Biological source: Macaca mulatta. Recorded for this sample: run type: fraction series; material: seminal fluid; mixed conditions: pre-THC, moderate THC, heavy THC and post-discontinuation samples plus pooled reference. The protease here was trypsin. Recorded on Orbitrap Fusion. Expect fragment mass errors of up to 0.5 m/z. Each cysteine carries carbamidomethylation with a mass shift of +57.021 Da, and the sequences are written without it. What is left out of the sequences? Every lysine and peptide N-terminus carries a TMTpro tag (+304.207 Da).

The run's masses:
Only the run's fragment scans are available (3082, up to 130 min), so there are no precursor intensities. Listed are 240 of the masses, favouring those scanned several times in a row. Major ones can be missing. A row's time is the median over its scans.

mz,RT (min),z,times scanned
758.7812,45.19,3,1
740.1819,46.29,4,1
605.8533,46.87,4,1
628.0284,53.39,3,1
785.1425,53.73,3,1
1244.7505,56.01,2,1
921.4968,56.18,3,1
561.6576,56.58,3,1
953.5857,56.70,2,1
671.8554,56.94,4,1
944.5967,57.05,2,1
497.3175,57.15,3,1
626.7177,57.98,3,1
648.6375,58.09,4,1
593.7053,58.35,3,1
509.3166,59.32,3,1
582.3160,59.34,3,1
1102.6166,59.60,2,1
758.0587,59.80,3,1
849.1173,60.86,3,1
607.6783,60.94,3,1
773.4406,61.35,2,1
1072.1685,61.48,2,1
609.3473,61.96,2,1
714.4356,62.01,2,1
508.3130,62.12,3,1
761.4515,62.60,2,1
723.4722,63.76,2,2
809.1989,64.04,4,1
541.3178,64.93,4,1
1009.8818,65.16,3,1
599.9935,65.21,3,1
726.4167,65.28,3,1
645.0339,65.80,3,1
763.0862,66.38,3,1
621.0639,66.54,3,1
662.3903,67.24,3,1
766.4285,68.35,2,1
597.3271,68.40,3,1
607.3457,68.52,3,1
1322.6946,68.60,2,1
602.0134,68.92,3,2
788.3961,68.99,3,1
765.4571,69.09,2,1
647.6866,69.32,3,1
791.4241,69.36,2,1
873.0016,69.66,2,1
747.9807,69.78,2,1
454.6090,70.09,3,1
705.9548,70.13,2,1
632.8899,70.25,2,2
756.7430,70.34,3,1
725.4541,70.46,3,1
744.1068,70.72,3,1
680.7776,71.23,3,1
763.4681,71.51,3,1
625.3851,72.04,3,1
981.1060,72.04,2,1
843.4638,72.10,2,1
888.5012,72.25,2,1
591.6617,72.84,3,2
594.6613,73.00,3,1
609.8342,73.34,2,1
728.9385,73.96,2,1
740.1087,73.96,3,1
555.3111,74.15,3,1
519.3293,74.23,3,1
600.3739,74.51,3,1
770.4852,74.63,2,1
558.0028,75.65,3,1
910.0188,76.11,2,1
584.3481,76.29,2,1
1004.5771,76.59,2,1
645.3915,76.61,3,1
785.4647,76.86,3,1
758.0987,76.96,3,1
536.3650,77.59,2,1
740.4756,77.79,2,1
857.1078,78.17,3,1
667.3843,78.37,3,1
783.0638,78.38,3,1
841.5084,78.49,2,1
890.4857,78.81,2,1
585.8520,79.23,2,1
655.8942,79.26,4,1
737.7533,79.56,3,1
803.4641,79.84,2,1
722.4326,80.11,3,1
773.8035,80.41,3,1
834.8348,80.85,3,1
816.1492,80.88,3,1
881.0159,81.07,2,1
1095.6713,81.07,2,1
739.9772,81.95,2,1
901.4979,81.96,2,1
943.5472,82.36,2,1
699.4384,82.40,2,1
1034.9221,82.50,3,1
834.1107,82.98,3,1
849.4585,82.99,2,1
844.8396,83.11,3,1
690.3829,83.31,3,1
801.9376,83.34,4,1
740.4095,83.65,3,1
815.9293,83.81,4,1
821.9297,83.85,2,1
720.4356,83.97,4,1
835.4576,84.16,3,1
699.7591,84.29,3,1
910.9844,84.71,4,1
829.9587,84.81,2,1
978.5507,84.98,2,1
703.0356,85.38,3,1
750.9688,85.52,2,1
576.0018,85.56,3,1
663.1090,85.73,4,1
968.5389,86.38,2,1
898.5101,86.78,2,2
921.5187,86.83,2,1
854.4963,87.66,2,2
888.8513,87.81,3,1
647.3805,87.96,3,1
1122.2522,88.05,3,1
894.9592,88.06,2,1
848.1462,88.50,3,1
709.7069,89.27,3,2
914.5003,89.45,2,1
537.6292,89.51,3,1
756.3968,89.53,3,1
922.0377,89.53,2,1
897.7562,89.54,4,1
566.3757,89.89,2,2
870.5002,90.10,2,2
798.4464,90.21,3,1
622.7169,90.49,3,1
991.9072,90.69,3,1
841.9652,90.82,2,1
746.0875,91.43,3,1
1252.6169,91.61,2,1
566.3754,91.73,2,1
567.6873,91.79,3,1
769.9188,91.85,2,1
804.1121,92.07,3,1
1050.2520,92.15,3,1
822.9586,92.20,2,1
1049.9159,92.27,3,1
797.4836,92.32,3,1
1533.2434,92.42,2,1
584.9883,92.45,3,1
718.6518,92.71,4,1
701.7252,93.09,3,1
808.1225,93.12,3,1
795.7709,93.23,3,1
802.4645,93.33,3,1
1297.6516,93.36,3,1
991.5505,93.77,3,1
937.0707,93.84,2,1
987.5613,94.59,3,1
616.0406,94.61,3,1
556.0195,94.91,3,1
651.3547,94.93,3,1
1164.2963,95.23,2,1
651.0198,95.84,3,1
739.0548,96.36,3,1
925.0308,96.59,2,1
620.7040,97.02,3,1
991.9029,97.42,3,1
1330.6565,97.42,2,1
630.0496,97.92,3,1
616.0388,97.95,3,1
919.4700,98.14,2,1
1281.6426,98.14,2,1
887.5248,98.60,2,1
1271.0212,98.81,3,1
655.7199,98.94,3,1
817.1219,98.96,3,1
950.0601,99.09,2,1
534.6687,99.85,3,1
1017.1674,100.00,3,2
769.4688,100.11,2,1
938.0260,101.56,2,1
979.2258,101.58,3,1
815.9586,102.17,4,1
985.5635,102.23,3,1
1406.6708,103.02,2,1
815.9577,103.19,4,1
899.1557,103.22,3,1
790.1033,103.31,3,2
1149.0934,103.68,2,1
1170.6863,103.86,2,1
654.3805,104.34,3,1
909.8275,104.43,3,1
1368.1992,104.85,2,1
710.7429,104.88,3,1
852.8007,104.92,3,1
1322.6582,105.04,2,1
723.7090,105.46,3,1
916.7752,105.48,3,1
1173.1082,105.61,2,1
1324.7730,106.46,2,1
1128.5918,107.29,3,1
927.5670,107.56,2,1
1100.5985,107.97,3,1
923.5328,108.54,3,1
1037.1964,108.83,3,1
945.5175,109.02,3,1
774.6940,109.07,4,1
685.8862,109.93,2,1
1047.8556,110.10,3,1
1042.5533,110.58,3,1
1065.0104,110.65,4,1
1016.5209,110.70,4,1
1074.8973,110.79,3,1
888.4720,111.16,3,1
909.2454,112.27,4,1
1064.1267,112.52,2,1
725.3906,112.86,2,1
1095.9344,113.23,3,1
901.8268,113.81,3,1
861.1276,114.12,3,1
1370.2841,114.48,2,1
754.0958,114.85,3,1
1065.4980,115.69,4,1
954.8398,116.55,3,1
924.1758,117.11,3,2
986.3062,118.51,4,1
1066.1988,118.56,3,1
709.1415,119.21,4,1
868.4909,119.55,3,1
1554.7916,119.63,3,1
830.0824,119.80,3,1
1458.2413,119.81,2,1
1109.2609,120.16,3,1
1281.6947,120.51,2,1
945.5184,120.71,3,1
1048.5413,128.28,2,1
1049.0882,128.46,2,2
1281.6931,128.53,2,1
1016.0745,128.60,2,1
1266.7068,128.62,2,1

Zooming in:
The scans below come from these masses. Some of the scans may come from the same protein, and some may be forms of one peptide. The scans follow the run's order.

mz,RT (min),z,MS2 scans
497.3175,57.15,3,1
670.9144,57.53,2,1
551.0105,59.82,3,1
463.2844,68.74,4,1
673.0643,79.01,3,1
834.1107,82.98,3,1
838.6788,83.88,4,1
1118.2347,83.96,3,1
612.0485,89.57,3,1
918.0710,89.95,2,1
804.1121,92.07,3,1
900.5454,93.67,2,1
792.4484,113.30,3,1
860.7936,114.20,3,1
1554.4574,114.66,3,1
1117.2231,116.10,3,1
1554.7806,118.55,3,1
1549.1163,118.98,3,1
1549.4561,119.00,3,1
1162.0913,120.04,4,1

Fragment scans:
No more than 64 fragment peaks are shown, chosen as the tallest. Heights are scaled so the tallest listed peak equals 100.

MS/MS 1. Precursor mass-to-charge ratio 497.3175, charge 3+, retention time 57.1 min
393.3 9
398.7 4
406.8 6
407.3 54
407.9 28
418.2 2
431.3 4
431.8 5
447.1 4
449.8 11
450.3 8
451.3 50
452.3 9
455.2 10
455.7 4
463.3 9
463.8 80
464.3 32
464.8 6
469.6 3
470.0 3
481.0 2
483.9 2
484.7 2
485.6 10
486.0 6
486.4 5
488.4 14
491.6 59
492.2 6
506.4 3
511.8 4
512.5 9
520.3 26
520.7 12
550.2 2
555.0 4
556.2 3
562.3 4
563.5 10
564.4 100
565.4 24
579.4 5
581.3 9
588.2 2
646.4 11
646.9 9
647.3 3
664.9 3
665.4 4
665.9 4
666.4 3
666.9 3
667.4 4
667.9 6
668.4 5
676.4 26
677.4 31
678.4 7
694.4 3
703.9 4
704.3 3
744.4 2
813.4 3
Candidate sequences:
* GSLNHLLK: 0.99
Explained peaks: b5²⁺ 407.3; y4²⁺ 407.9; b2-H2O 431.3; y1 451.3; y1+i 452.3; b6²⁺ 463.8; parent-H2O³⁺ 491.6; b7²⁺ 520.3; b3 562.3; y2 564.4; y2+i 565.4; b4 676.4; y3 677.4; y3+i 678.4; b5 813.4

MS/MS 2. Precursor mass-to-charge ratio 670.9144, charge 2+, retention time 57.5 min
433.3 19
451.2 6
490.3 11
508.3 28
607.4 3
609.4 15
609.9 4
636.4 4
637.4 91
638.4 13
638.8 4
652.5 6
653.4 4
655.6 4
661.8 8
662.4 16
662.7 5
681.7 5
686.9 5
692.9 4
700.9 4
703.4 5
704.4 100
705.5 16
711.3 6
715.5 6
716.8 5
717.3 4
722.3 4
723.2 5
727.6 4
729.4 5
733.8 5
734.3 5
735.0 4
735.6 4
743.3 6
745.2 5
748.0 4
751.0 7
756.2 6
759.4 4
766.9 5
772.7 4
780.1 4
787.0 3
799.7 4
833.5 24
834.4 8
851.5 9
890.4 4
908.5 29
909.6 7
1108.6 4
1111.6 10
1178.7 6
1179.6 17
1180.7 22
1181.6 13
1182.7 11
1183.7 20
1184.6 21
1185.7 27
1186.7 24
Candidate sequences:
* QGFPVGK: 0.99
Explained peaks: b1 433.3; y1 451.2; b2 490.3; y2 508.3; y3 607.4; a3 609.4; b3 637.4; b3+i 638.4; parent-H2O²⁺ 661.8; y4 704.4; y4+i 705.5; b4-NH3 717.3; b5 833.5; y5 851.5; y6 908.5; y6+i 909.6

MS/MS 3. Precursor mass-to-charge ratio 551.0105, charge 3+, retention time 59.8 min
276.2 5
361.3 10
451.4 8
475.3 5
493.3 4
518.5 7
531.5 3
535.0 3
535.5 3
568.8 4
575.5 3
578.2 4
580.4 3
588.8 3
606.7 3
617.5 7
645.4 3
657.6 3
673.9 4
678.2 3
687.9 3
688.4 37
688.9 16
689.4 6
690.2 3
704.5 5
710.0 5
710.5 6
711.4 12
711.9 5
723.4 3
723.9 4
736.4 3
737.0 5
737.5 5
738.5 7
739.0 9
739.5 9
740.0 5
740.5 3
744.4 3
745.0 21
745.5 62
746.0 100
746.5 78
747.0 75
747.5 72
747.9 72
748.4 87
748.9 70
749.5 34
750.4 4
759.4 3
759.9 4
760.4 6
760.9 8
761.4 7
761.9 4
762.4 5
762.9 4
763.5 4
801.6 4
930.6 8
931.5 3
Candidate sequences:
* GLAAALENKR: 0.90
Explained peaks: y3²⁺ 361.3; b2 475.3; b4 617.5; b5 688.4; b9²⁺ 739.0; b6 801.6; b7 930.6; b7+i 931.5

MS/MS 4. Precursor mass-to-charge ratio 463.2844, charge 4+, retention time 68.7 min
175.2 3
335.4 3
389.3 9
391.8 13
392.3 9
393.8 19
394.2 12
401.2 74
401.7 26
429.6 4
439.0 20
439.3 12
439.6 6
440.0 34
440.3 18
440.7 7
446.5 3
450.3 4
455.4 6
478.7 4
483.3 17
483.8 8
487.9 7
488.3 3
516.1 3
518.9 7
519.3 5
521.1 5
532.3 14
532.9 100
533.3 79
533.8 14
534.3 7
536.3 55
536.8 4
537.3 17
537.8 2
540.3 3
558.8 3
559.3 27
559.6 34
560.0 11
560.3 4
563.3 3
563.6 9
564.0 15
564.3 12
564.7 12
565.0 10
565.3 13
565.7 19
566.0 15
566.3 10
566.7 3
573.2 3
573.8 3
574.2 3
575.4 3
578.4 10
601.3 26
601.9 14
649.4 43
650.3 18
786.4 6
Candidate sequences:
* IDKVHLFVDR: 0.99
Explained peaks: y1 175.2; y3 389.3; y6²⁺ 393.8; b5³⁺ 401.2; y8³⁺ 440.0; b3²⁺ 483.3; b4²⁺ 532.9; b2 533.3; y4 536.3; b9³⁺ 559.6; b5²⁺ 601.3; y5 649.4; y5+i 650.3; y6 786.4

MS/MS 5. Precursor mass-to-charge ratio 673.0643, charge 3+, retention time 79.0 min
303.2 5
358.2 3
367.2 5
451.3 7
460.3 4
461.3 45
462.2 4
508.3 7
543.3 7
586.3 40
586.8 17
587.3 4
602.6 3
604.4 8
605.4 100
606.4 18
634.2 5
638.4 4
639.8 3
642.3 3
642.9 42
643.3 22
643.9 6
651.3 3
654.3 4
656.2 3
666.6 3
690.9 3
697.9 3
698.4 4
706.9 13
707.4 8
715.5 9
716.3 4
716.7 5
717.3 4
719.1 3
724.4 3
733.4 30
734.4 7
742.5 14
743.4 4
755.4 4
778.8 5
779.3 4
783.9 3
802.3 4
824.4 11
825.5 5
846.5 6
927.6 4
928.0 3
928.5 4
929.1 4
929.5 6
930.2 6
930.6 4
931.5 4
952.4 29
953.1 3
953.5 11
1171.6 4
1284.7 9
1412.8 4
Candidate sequences:
* GVPPSPANFIQPGK: 0.99
Explained peaks: y3²⁺ 303.2; y4²⁺ 367.2; y1 451.3; b2 461.3; b2+i 462.2; y2 508.3; b9²⁺ 586.3; y3 605.4; y3+i 606.4; b10²⁺ 642.9; b11²⁺ 706.9; y4-H2O 715.5; y4-H2O+i 716.3; y4 733.4; y4+i 734.4; b5 742.5; b5+i 743.4; b12²⁺ 755.4; y12²⁺ 778.8; b13²⁺ 783.9; y5 846.5; b9 1171.6; b10 1284.7; b11 1412.8

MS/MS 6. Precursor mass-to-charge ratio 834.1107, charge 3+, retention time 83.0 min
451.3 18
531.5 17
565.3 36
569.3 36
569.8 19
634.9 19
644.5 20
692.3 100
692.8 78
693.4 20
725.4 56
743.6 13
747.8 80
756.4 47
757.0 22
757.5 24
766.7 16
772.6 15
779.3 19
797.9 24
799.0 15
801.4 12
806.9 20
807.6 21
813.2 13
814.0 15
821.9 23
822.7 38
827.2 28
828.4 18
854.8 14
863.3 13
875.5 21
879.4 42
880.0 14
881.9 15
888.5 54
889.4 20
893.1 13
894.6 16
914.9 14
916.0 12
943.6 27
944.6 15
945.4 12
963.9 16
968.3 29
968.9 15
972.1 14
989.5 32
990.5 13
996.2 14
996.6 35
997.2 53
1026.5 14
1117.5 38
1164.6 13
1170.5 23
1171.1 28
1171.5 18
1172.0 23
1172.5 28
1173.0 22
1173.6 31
Candidate sequences:
* IILLADHGMDQTYCNK: 0.99
Explained peaks: y1 451.3; y2 565.3; b8²⁺ 569.3; b9²⁺ 634.9; b3 644.5; b10²⁺ 692.3; y3 725.4; b11²⁺ 756.4; y10²⁺ 779.3; b12²⁺ 806.9; b13-H2O²⁺ 879.4; y4 or b13²⁺ 888.5; b6 943.6; b6+i 944.6; b14²⁺ 968.9; y5 989.5; y5+i 990.5; y6 1117.5

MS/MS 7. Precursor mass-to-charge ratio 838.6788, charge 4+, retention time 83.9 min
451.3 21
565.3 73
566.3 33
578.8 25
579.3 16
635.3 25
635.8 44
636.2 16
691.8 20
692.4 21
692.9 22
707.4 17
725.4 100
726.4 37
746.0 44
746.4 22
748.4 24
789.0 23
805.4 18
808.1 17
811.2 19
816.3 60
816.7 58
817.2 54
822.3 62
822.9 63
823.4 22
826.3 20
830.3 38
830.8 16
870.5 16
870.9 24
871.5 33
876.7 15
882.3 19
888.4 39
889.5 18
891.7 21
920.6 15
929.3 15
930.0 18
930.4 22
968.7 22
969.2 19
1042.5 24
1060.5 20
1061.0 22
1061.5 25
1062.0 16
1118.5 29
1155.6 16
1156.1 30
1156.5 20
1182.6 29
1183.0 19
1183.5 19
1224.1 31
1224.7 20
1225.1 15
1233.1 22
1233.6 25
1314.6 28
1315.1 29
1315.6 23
Against scan 6, this peptide measures about 851.38 Da heavier. Recurring here: scan 6's y1, y2 and y3. Shifted by that mass, divided by the ion's charge: that scan's b9²⁺ to 1061.0 (b16²⁺ here), b10²⁺ to 1118.5 (b17²⁺ here).
Candidate sequences:
* NLHNCVNIILLADHGMDQTYCNK: 0.99
Explained peaks: y1 451.3; y2 565.3; y2+i 566.3; b7²⁺ 578.8; b8²⁺ 635.8; y3-H2O or b16³⁺ 707.4; y3 725.4; y3+i 726.4; b17³⁺ 746.0; b10²⁺ 748.4; b11²⁺ 805.4; b19³⁺ 822.3; b20³⁺ 876.7; y4 888.4; y4+i 889.5; y13²⁺ 929.3; b6 1042.5; b16²⁺ 1061.0; b17²⁺ 1118.5; y17²⁺ 1156.1; b7 1156.5; b18²⁺ 1182.6; b20²⁺ 1314.6

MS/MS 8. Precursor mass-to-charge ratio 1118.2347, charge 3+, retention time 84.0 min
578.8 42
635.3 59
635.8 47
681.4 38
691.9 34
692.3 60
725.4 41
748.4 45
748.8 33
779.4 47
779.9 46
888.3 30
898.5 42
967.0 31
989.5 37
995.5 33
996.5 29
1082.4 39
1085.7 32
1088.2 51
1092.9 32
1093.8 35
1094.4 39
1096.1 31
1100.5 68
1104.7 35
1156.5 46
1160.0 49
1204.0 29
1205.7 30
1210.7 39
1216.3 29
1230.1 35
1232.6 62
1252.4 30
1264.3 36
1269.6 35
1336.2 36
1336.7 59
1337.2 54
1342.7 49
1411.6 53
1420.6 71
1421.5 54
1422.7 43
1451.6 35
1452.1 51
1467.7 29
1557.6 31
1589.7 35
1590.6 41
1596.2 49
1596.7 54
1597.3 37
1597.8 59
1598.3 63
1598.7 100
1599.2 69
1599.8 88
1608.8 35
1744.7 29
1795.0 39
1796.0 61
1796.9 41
Candidate sequences: no peptide assigned

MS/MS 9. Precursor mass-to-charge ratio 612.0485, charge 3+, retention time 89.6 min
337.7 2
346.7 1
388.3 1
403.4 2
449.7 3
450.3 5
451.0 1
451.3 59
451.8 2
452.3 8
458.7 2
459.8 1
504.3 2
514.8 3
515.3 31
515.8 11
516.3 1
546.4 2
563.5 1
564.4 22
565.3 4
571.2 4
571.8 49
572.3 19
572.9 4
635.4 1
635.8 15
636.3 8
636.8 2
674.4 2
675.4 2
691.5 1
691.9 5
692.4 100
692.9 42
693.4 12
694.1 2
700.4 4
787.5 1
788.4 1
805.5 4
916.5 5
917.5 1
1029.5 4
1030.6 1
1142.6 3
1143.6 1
Candidate sequences:
* AQPVSEILQLK: 0.99
Explained peaks: y4²⁺ 403.4; b6-H2O²⁺ 449.7; y1 451.3; b6²⁺ 458.7; b2 504.3; b7²⁺ 515.3; y2 564.4; y2+i 565.3; b8²⁺ 571.8; b9²⁺ 635.8; y3 692.4; b10²⁺ 692.9; b4 700.4; y4 805.5; b6 916.5; b6+i 917.5; b7 1029.5; b7+i 1030.6; b8 1142.6; b8+i 1143.6

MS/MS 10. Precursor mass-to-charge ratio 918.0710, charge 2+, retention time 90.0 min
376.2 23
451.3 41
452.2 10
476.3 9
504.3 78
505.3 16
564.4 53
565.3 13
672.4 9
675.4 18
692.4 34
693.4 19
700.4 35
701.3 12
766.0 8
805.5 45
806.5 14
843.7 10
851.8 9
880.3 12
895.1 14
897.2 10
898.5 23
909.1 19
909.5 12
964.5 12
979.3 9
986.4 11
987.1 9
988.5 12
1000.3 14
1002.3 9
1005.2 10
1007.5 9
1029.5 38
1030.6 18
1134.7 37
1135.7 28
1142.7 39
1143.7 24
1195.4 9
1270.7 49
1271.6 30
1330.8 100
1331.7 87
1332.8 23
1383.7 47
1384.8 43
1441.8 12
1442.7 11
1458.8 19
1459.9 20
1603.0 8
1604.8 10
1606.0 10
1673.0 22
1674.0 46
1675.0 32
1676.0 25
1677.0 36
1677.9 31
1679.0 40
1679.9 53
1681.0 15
Candidate sequences:
* AQPVSEILQLK isolated at M+1: 0.99
Explained peaks: b1 376.2; y1 451.3; y1+i 452.2; a2 476.3; b2 504.3; b2+i 505.3; y2 564.4; y2+i 565.3; a4 672.4; y3-NH3 675.4; y3 692.4; y3+i 693.4; b4 700.4; b4+i 701.3; y4 805.5; y4+i 806.5; b6-H2O 898.5; b7 1029.5; y7 1134.7; y7+i 1135.7; b8 1142.7; b8+i 1143.7; b9 1270.7; b9+i 1271.6; y9 1330.8; y9+i 1331.7; b10 1383.7; b10+i 1384.8; y10 1458.8; y10+i 1459.9

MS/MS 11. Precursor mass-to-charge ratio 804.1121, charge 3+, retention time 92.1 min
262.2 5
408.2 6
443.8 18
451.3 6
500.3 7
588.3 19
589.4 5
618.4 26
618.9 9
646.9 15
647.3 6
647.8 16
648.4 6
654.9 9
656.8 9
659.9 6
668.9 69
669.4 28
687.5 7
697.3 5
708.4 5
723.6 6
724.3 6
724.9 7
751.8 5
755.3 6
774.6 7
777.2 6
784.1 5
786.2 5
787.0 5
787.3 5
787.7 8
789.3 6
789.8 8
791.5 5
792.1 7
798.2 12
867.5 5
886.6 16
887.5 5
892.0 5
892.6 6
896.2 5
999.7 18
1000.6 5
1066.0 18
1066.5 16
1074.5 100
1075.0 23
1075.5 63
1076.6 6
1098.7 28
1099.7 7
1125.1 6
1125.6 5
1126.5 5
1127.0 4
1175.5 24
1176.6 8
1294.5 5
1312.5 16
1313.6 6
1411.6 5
Candidate sequences:
* IAVVQAIVHTPGGWAAASDSR: 0.99
Explained peaks: y2 262.2; b6²⁺ 443.8; b3 or y12²⁺ 588.3; b9²⁺ 618.4; y13-H2O²⁺ 647.8; y13²⁺ 656.8; b10-H2O²⁺ 659.9; b10²⁺ 668.9; b4 687.5; y14-H2O²⁺ 697.3; b11-H2O²⁺ 708.4; b13²⁺ 774.6; b14²⁺ 867.5; b6 886.6; b6+i 887.5; b7 999.7; b7+i 1000.6; b19-H2O²⁺ 1066.0; y11 1074.5; b19²⁺ 1075.0; b8 1098.7; b8+i 1099.7; y12 1175.5; y12+i 1176.6; y13 1312.5; y13+i 1313.6; y14 1411.6

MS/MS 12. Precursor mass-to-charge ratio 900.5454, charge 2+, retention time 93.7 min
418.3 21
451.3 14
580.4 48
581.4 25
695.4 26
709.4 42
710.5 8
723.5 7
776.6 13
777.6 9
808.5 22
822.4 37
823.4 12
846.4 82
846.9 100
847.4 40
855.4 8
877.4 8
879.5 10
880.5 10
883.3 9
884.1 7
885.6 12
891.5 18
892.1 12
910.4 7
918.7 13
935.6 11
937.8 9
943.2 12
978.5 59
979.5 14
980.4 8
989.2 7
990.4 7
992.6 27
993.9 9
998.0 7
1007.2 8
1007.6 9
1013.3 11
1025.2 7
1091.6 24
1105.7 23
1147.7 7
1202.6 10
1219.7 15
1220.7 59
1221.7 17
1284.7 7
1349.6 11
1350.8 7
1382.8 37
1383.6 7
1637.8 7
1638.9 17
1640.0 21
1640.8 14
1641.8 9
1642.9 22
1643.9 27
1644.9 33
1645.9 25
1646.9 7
Candidate sequences:
* YLLNIVAEEK: 0.55
Explained peaks: y1 451.3; y2 580.4; b2 581.4; y3 709.4; y3+i 710.5; b4 808.5; y5 879.5; parent-H2O²⁺ 891.5; y6 992.6; b7 1091.6; b8-H2O or y8-NH3 1202.6; y8 1219.7; b8 1220.7; b8+i 1221.7; b9 1349.6; b9+i 1350.8

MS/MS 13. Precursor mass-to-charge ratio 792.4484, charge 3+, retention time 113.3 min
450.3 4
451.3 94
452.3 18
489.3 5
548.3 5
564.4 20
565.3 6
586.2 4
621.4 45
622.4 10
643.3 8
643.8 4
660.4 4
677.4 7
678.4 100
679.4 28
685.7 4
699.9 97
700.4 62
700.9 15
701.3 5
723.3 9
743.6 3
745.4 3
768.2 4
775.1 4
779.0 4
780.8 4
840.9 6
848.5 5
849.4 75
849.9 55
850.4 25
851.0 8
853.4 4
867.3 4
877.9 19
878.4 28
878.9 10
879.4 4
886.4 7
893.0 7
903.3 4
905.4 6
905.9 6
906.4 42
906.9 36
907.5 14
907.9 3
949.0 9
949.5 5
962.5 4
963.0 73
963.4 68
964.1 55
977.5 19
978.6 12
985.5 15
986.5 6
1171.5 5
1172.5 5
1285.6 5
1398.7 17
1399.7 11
Candidate sequences:
* AAFEYVGENIWLGGIK: 0.99
Explained peaks: y1 451.3; y1+i 452.3; y6²⁺ 489.3; y2 564.4; y2+i 565.3; b8²⁺ 586.2; y3 621.4; y3+i 622.4; b9²⁺ 643.3; y4-H2O 660.4; y4 678.4; y4+i 679.4; b10²⁺ 699.9; b4 723.3; y11²⁺ 745.4; b12²⁺ 849.4; b13²⁺ 878.4; b5 886.4; b14²⁺ 906.4; b15²⁺ 963.0; y6 977.5; y6+i 978.6; b6 985.5; b6+i 986.5; b8 1171.5; b9 1285.6; b10 1398.7; b10+i 1399.7

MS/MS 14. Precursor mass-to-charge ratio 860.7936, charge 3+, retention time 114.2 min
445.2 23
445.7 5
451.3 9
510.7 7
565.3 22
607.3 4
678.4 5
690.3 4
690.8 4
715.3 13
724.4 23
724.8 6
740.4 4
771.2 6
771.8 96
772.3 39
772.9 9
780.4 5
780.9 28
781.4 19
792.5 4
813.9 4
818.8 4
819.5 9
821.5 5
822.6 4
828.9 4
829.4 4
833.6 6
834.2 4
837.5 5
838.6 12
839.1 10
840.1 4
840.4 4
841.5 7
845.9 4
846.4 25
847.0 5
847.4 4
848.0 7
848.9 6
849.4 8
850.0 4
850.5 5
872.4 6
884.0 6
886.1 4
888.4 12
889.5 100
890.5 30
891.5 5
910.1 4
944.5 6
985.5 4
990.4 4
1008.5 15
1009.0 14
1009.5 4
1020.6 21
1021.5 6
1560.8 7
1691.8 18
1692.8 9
Candidate sequences:
* AEYLYTWDTLMPNINK: 0.99
Explained peaks: y5²⁺ 445.2; y1 451.3; y6²⁺ 510.7; y2 565.3; y3 678.4; b9-H2O²⁺ 715.3; b9²⁺ 724.4; b10-H2O²⁺ 771.8; b10²⁺ 780.9; b4 781.4; y4 792.5; b11-H2O²⁺ 837.5; b11²⁺ 846.4; b12-H2O²⁺ 886.1; y5 889.5; y5+i 890.5; b5 944.5; b14²⁺ 1008.5; y6 1020.6; y6+i 1021.5; b10 1560.8; b11 1691.8; b11+i 1692.8

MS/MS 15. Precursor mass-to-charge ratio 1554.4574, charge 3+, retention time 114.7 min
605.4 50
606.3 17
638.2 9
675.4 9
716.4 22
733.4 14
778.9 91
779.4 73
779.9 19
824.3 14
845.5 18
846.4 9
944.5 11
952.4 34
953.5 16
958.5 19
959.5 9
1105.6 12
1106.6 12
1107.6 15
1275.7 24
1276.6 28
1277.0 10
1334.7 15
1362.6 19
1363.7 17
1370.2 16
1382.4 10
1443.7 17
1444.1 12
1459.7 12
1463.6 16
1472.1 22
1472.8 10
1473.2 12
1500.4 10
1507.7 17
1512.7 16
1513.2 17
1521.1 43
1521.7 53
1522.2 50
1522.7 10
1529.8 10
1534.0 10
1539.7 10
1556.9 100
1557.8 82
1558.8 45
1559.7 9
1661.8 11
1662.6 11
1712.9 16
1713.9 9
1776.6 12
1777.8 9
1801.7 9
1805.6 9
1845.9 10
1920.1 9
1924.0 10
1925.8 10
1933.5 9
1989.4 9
Compared with scan 5, this peptide measures about 2644.18 Da heavier. Recurring here: scan 5's y3, y4 and y12²⁺.
Candidate sequences:
* SPVSGILFNDEM[Oxidation]DDFSSPSITNQFGVPPSPANFIQPGK: 0.90
Explained peaks: y3 605.4; y3+i 606.3; b4 675.4; y4-NH3 716.4; y4 733.4; y12²⁺ 778.9; b6 845.5; b6+i 846.4; b7 958.5; b7+i 959.5; b8 1105.6; y7 1107.6; y9 1275.7; b10 1334.7; y10 1362.6; y10+i 1363.7; y11 1459.7; y12 1556.9; y12+i 1557.8; y14 1712.9; y14+i 1713.9

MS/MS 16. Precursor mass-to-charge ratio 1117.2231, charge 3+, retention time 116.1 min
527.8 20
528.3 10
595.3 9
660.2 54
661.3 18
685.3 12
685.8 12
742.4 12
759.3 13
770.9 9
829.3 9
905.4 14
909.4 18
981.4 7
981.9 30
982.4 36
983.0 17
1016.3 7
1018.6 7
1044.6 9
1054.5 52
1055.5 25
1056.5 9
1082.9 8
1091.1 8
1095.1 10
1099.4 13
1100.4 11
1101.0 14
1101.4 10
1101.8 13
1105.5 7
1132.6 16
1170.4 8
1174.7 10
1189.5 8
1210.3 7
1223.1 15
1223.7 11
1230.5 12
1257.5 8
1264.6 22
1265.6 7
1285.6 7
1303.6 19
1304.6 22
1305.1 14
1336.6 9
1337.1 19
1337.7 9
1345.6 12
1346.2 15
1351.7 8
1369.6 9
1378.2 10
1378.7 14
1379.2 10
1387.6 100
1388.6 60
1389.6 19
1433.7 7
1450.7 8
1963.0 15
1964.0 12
Candidate sequences:
* MPMWSSYTVPQLGDTSPLPPTVPDCLR: 0.60
Explained peaks: y9²⁺ 527.8; y5 660.2; y5+i 661.3; y6-NH3 742.4; y6 759.3; y18²⁺ 982.4; y9 1054.5; y9+i 1055.5; b17-H2O²⁺ 1082.9; y11 1264.6; y11+i 1265.6; b22-H2O²⁺ 1336.6; b22²⁺ 1346.2; y12 1351.7; b9-H2O 1369.6; b9 1387.6; b9+i 1388.6; y18 1963.0; y18+i 1964.0

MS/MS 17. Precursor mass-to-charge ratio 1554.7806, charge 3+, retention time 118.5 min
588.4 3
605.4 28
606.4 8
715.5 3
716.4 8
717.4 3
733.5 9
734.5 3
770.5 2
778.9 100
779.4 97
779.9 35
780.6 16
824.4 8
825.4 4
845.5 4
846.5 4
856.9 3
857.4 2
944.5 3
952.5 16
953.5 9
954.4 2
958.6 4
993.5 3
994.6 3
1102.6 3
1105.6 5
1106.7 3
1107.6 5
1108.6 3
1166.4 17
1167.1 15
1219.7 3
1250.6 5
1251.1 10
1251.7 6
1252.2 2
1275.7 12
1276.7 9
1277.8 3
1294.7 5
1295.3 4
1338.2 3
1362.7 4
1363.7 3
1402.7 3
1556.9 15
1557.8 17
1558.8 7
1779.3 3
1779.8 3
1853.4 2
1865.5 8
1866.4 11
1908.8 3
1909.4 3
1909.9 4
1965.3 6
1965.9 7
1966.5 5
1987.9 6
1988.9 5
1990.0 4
Candidate sequences:
* SPVSGILFNDEM[Oxidation]DDFSSPSITN[Deamidated]QFGVPPSPANFIQPGK: 0.45
* SPVSGILFNDEM[Oxidation]DDFSSPSITNQ[Deamidated]FGVPPSPANFIQPGK: 0.25
* SPVSGILFNDEM[Oxidation]DDFSSPSITNQFGVPPSPAN[Deamidated]FIQPGK: 0.15
These differ only in where the modification sits.
Explained peaks under the best match: y3 605.4; y3+i 606.4; y4-H2O 715.5; y4-NH3 716.4; y4-NH3+i 717.4; y4 733.5; y4+i 734.5; y12²⁺ 778.9; b6 845.5; y5 846.5; b7 958.6; y6 993.5; y18²⁺ 1102.6; b8 1105.6; b8+i 1106.7; y7 1107.6; y7+i 1108.6; b9 1219.7; y21²⁺ 1251.1; y9 1275.7; y9+i 1276.7; y22²⁺ 1294.7; y10 1362.7; y10+i 1363.7; y12 1556.9; y12+i 1557.8; y30²⁺ 1779.3; b15 1987.9; b15+i 1988.9

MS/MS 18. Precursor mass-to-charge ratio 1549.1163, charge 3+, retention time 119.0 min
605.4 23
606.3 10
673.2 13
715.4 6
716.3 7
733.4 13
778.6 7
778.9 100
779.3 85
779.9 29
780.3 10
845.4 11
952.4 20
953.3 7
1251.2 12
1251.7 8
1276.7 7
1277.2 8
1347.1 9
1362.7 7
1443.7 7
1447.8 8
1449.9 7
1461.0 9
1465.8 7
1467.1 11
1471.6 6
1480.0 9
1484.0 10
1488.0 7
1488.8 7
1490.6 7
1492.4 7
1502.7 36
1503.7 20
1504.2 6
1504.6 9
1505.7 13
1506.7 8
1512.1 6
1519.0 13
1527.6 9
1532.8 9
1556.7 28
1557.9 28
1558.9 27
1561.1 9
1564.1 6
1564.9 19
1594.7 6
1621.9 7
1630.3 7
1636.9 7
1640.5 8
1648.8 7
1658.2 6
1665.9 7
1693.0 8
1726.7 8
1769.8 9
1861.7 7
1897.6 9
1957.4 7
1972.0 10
Compared with scan 15, the neutral mass is about 16.02 Da lighter. Recurring here: scan 15's b6, y3, y4, y10, y12 and y12²⁺.
Candidate sequences:
* SPVSGILFNDEMDDFSSPSITNQFGVPPSPANFIQPGK: 0.60
Explained peaks: y3 605.4; y3+i 606.3; y4 733.4; y12²⁺ 778.9; b6 845.4; y10 1362.7; b24²⁺ 1467.1; y12 1556.7; y12+i 1557.9; b12 1594.7; b31²⁺ 1769.8; b15 1972.0

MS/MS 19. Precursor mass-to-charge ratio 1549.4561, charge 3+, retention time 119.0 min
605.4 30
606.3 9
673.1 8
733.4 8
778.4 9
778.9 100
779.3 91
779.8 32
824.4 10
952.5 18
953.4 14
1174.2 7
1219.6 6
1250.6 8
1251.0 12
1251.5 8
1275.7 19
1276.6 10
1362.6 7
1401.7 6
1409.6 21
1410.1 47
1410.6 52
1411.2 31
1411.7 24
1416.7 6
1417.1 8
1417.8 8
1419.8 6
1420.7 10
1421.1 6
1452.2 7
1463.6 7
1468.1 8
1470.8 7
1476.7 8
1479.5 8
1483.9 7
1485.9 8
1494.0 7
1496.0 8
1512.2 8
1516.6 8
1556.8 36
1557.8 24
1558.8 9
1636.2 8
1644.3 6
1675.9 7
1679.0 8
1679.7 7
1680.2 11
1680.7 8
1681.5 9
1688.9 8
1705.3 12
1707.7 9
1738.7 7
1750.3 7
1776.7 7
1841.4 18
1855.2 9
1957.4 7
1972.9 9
Candidate sequences:
* SPVSGILFNDEMDDFSSPSITNQFGVPPSPANFIQPGK isolated at M+1: 0.85
Explained peaks: y3 605.4; y3+i 606.3; y4 733.4; y12²⁺ 778.9; b9 1219.6; y21²⁺ 1251.0; y9 1275.7; y9+i 1276.6; y10 1362.6; b11 1463.6; b25²⁺ 1496.0; y12 1556.8; y12+i 1557.8; y29-NH3²⁺ or y29-H2O²⁺ 1705.3

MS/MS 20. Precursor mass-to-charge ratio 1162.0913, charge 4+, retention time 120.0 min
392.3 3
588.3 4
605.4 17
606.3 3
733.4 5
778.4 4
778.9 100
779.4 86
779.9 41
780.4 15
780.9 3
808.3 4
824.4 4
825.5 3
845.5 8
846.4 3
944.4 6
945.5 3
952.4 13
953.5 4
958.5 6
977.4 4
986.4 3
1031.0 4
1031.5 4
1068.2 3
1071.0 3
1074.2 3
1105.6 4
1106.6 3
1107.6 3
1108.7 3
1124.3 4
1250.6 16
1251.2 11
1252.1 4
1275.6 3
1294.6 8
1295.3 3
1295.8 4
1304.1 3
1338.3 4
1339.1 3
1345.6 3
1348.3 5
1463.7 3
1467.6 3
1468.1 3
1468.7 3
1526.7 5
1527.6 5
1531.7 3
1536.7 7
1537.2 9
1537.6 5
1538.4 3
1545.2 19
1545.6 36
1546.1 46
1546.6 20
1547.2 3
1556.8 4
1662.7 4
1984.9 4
Compared with scan 15, the neutral mass is about 16.01 Da lighter. Recurring here: scan 15's b6, b7, b8, y3, y4, y9, y12 and y12²⁺.
Candidate sequences:
* SPVSGILFNDEMDDFSSPSITNQFGVPPSPANFIQPGK: 0.90
Explained peaks: b1 392.3; y3 605.4; y3+i 606.3; y4 733.4; y12²⁺ 778.9; b6 845.5; b7 958.5; b8 1105.6; b8+i 1106.6; y21²⁺ 1250.6; y9 1275.6; y10-NH3 1345.6; b11 1463.7; y25²⁺ 1468.7; y26²⁺ 1526.7; b26²⁺ 1545.6; y12 1556.8

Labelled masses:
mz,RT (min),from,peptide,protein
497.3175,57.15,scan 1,GSLNHLLK,ENPP3
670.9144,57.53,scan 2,QGFPVGK,Glutathione hydrolase (A0A5F7ZVA7)
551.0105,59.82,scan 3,GLAAALENKR,a variant or close relative of Glutathione hydrolase (A0A5F7ZVA7)
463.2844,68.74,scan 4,IDKVHLFVDR,ENPP3
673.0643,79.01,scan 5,GVPPSPANFIQPGK,Glutathione hydrolase (A0A5F7ZVA7)
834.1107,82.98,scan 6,IILLADHGMDQTYCNK,ENPP3
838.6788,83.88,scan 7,NLHNCVNIILLADHGMDQTYCNK,ENPP3
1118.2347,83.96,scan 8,unknown,-
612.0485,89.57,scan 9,AQPVSEILQLK,ENPP3
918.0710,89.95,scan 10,AQPVSEILQLK isolated at M+1,ENPP3
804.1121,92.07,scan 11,IAVVQAIVHTPGGWAAASDSR,Glutathione hydrolase (A0A5F7ZVA7)
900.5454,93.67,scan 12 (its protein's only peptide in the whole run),YLLNIVAEEK (uncertain),"Uncharacterized protein (F7A486), if the peptide is right (rests on one peptide)"
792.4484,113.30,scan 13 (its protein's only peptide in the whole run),AAFEYVGENIWLGGIK,GLIPR1L1 (rests on one peptide)
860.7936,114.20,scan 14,AEYLYTWDTLMPNINK,ENPP3
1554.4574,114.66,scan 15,SPVSGILFNDEM[Oxidation]DDFSSPSITNQFGVPPSPANFIQPGK,Glutathione hydrolase (A0A5F7ZVA7)
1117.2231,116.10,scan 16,MPMWSSYTVPQLGDTSPLPPTVPDCLR (uncertain),"ENPP3, if the peptide is right"
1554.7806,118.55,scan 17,SPVSGILFNDEM[Oxidation]DDFSSPSITN[Deamidated]QFGVPPSPANFIQPGK (site uncertain),Glutathione hydrolase (A0A5F7ZVA7)
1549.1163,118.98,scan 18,SPVSGILFNDEMDDFSSPSITNQFGVPPSPANFIQPGK (uncertain),"Glutathione hydrolase (A0A5F7ZVA7), if the peptide is right"
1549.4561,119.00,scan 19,SPVSGILFNDEMDDFSSPSITNQFGVPPSPANFIQPGK isolated at M+1,Glutathione hydrolase (A0A5F7ZVA7)
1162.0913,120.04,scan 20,SPVSGILFNDEMDDFSSPSITNQFGVPPSPANFIQPGK,Glutathione hydrolase (A0A5F7ZVA7)

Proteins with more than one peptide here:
- Scans 1, 4, 6, 7, 9, 10 and 14: 6 peptides of Ectonucleotide pyrophosphatase/phosphodiesterase family member 3 (ENPP3, F6TH66). These scans cover residues 171-186, 360-382, 455-464, 536-543 and 854-864 of its 874 residues. Scan 16 may belong here too.
- Scans 2, 3, 5, 11, 15, 17, 19 and 20: 5 peptides of Glutathione hydrolase (LOC700936, A0A5F7ZVA7) or of its close relatives. Scan 18 may belong here too.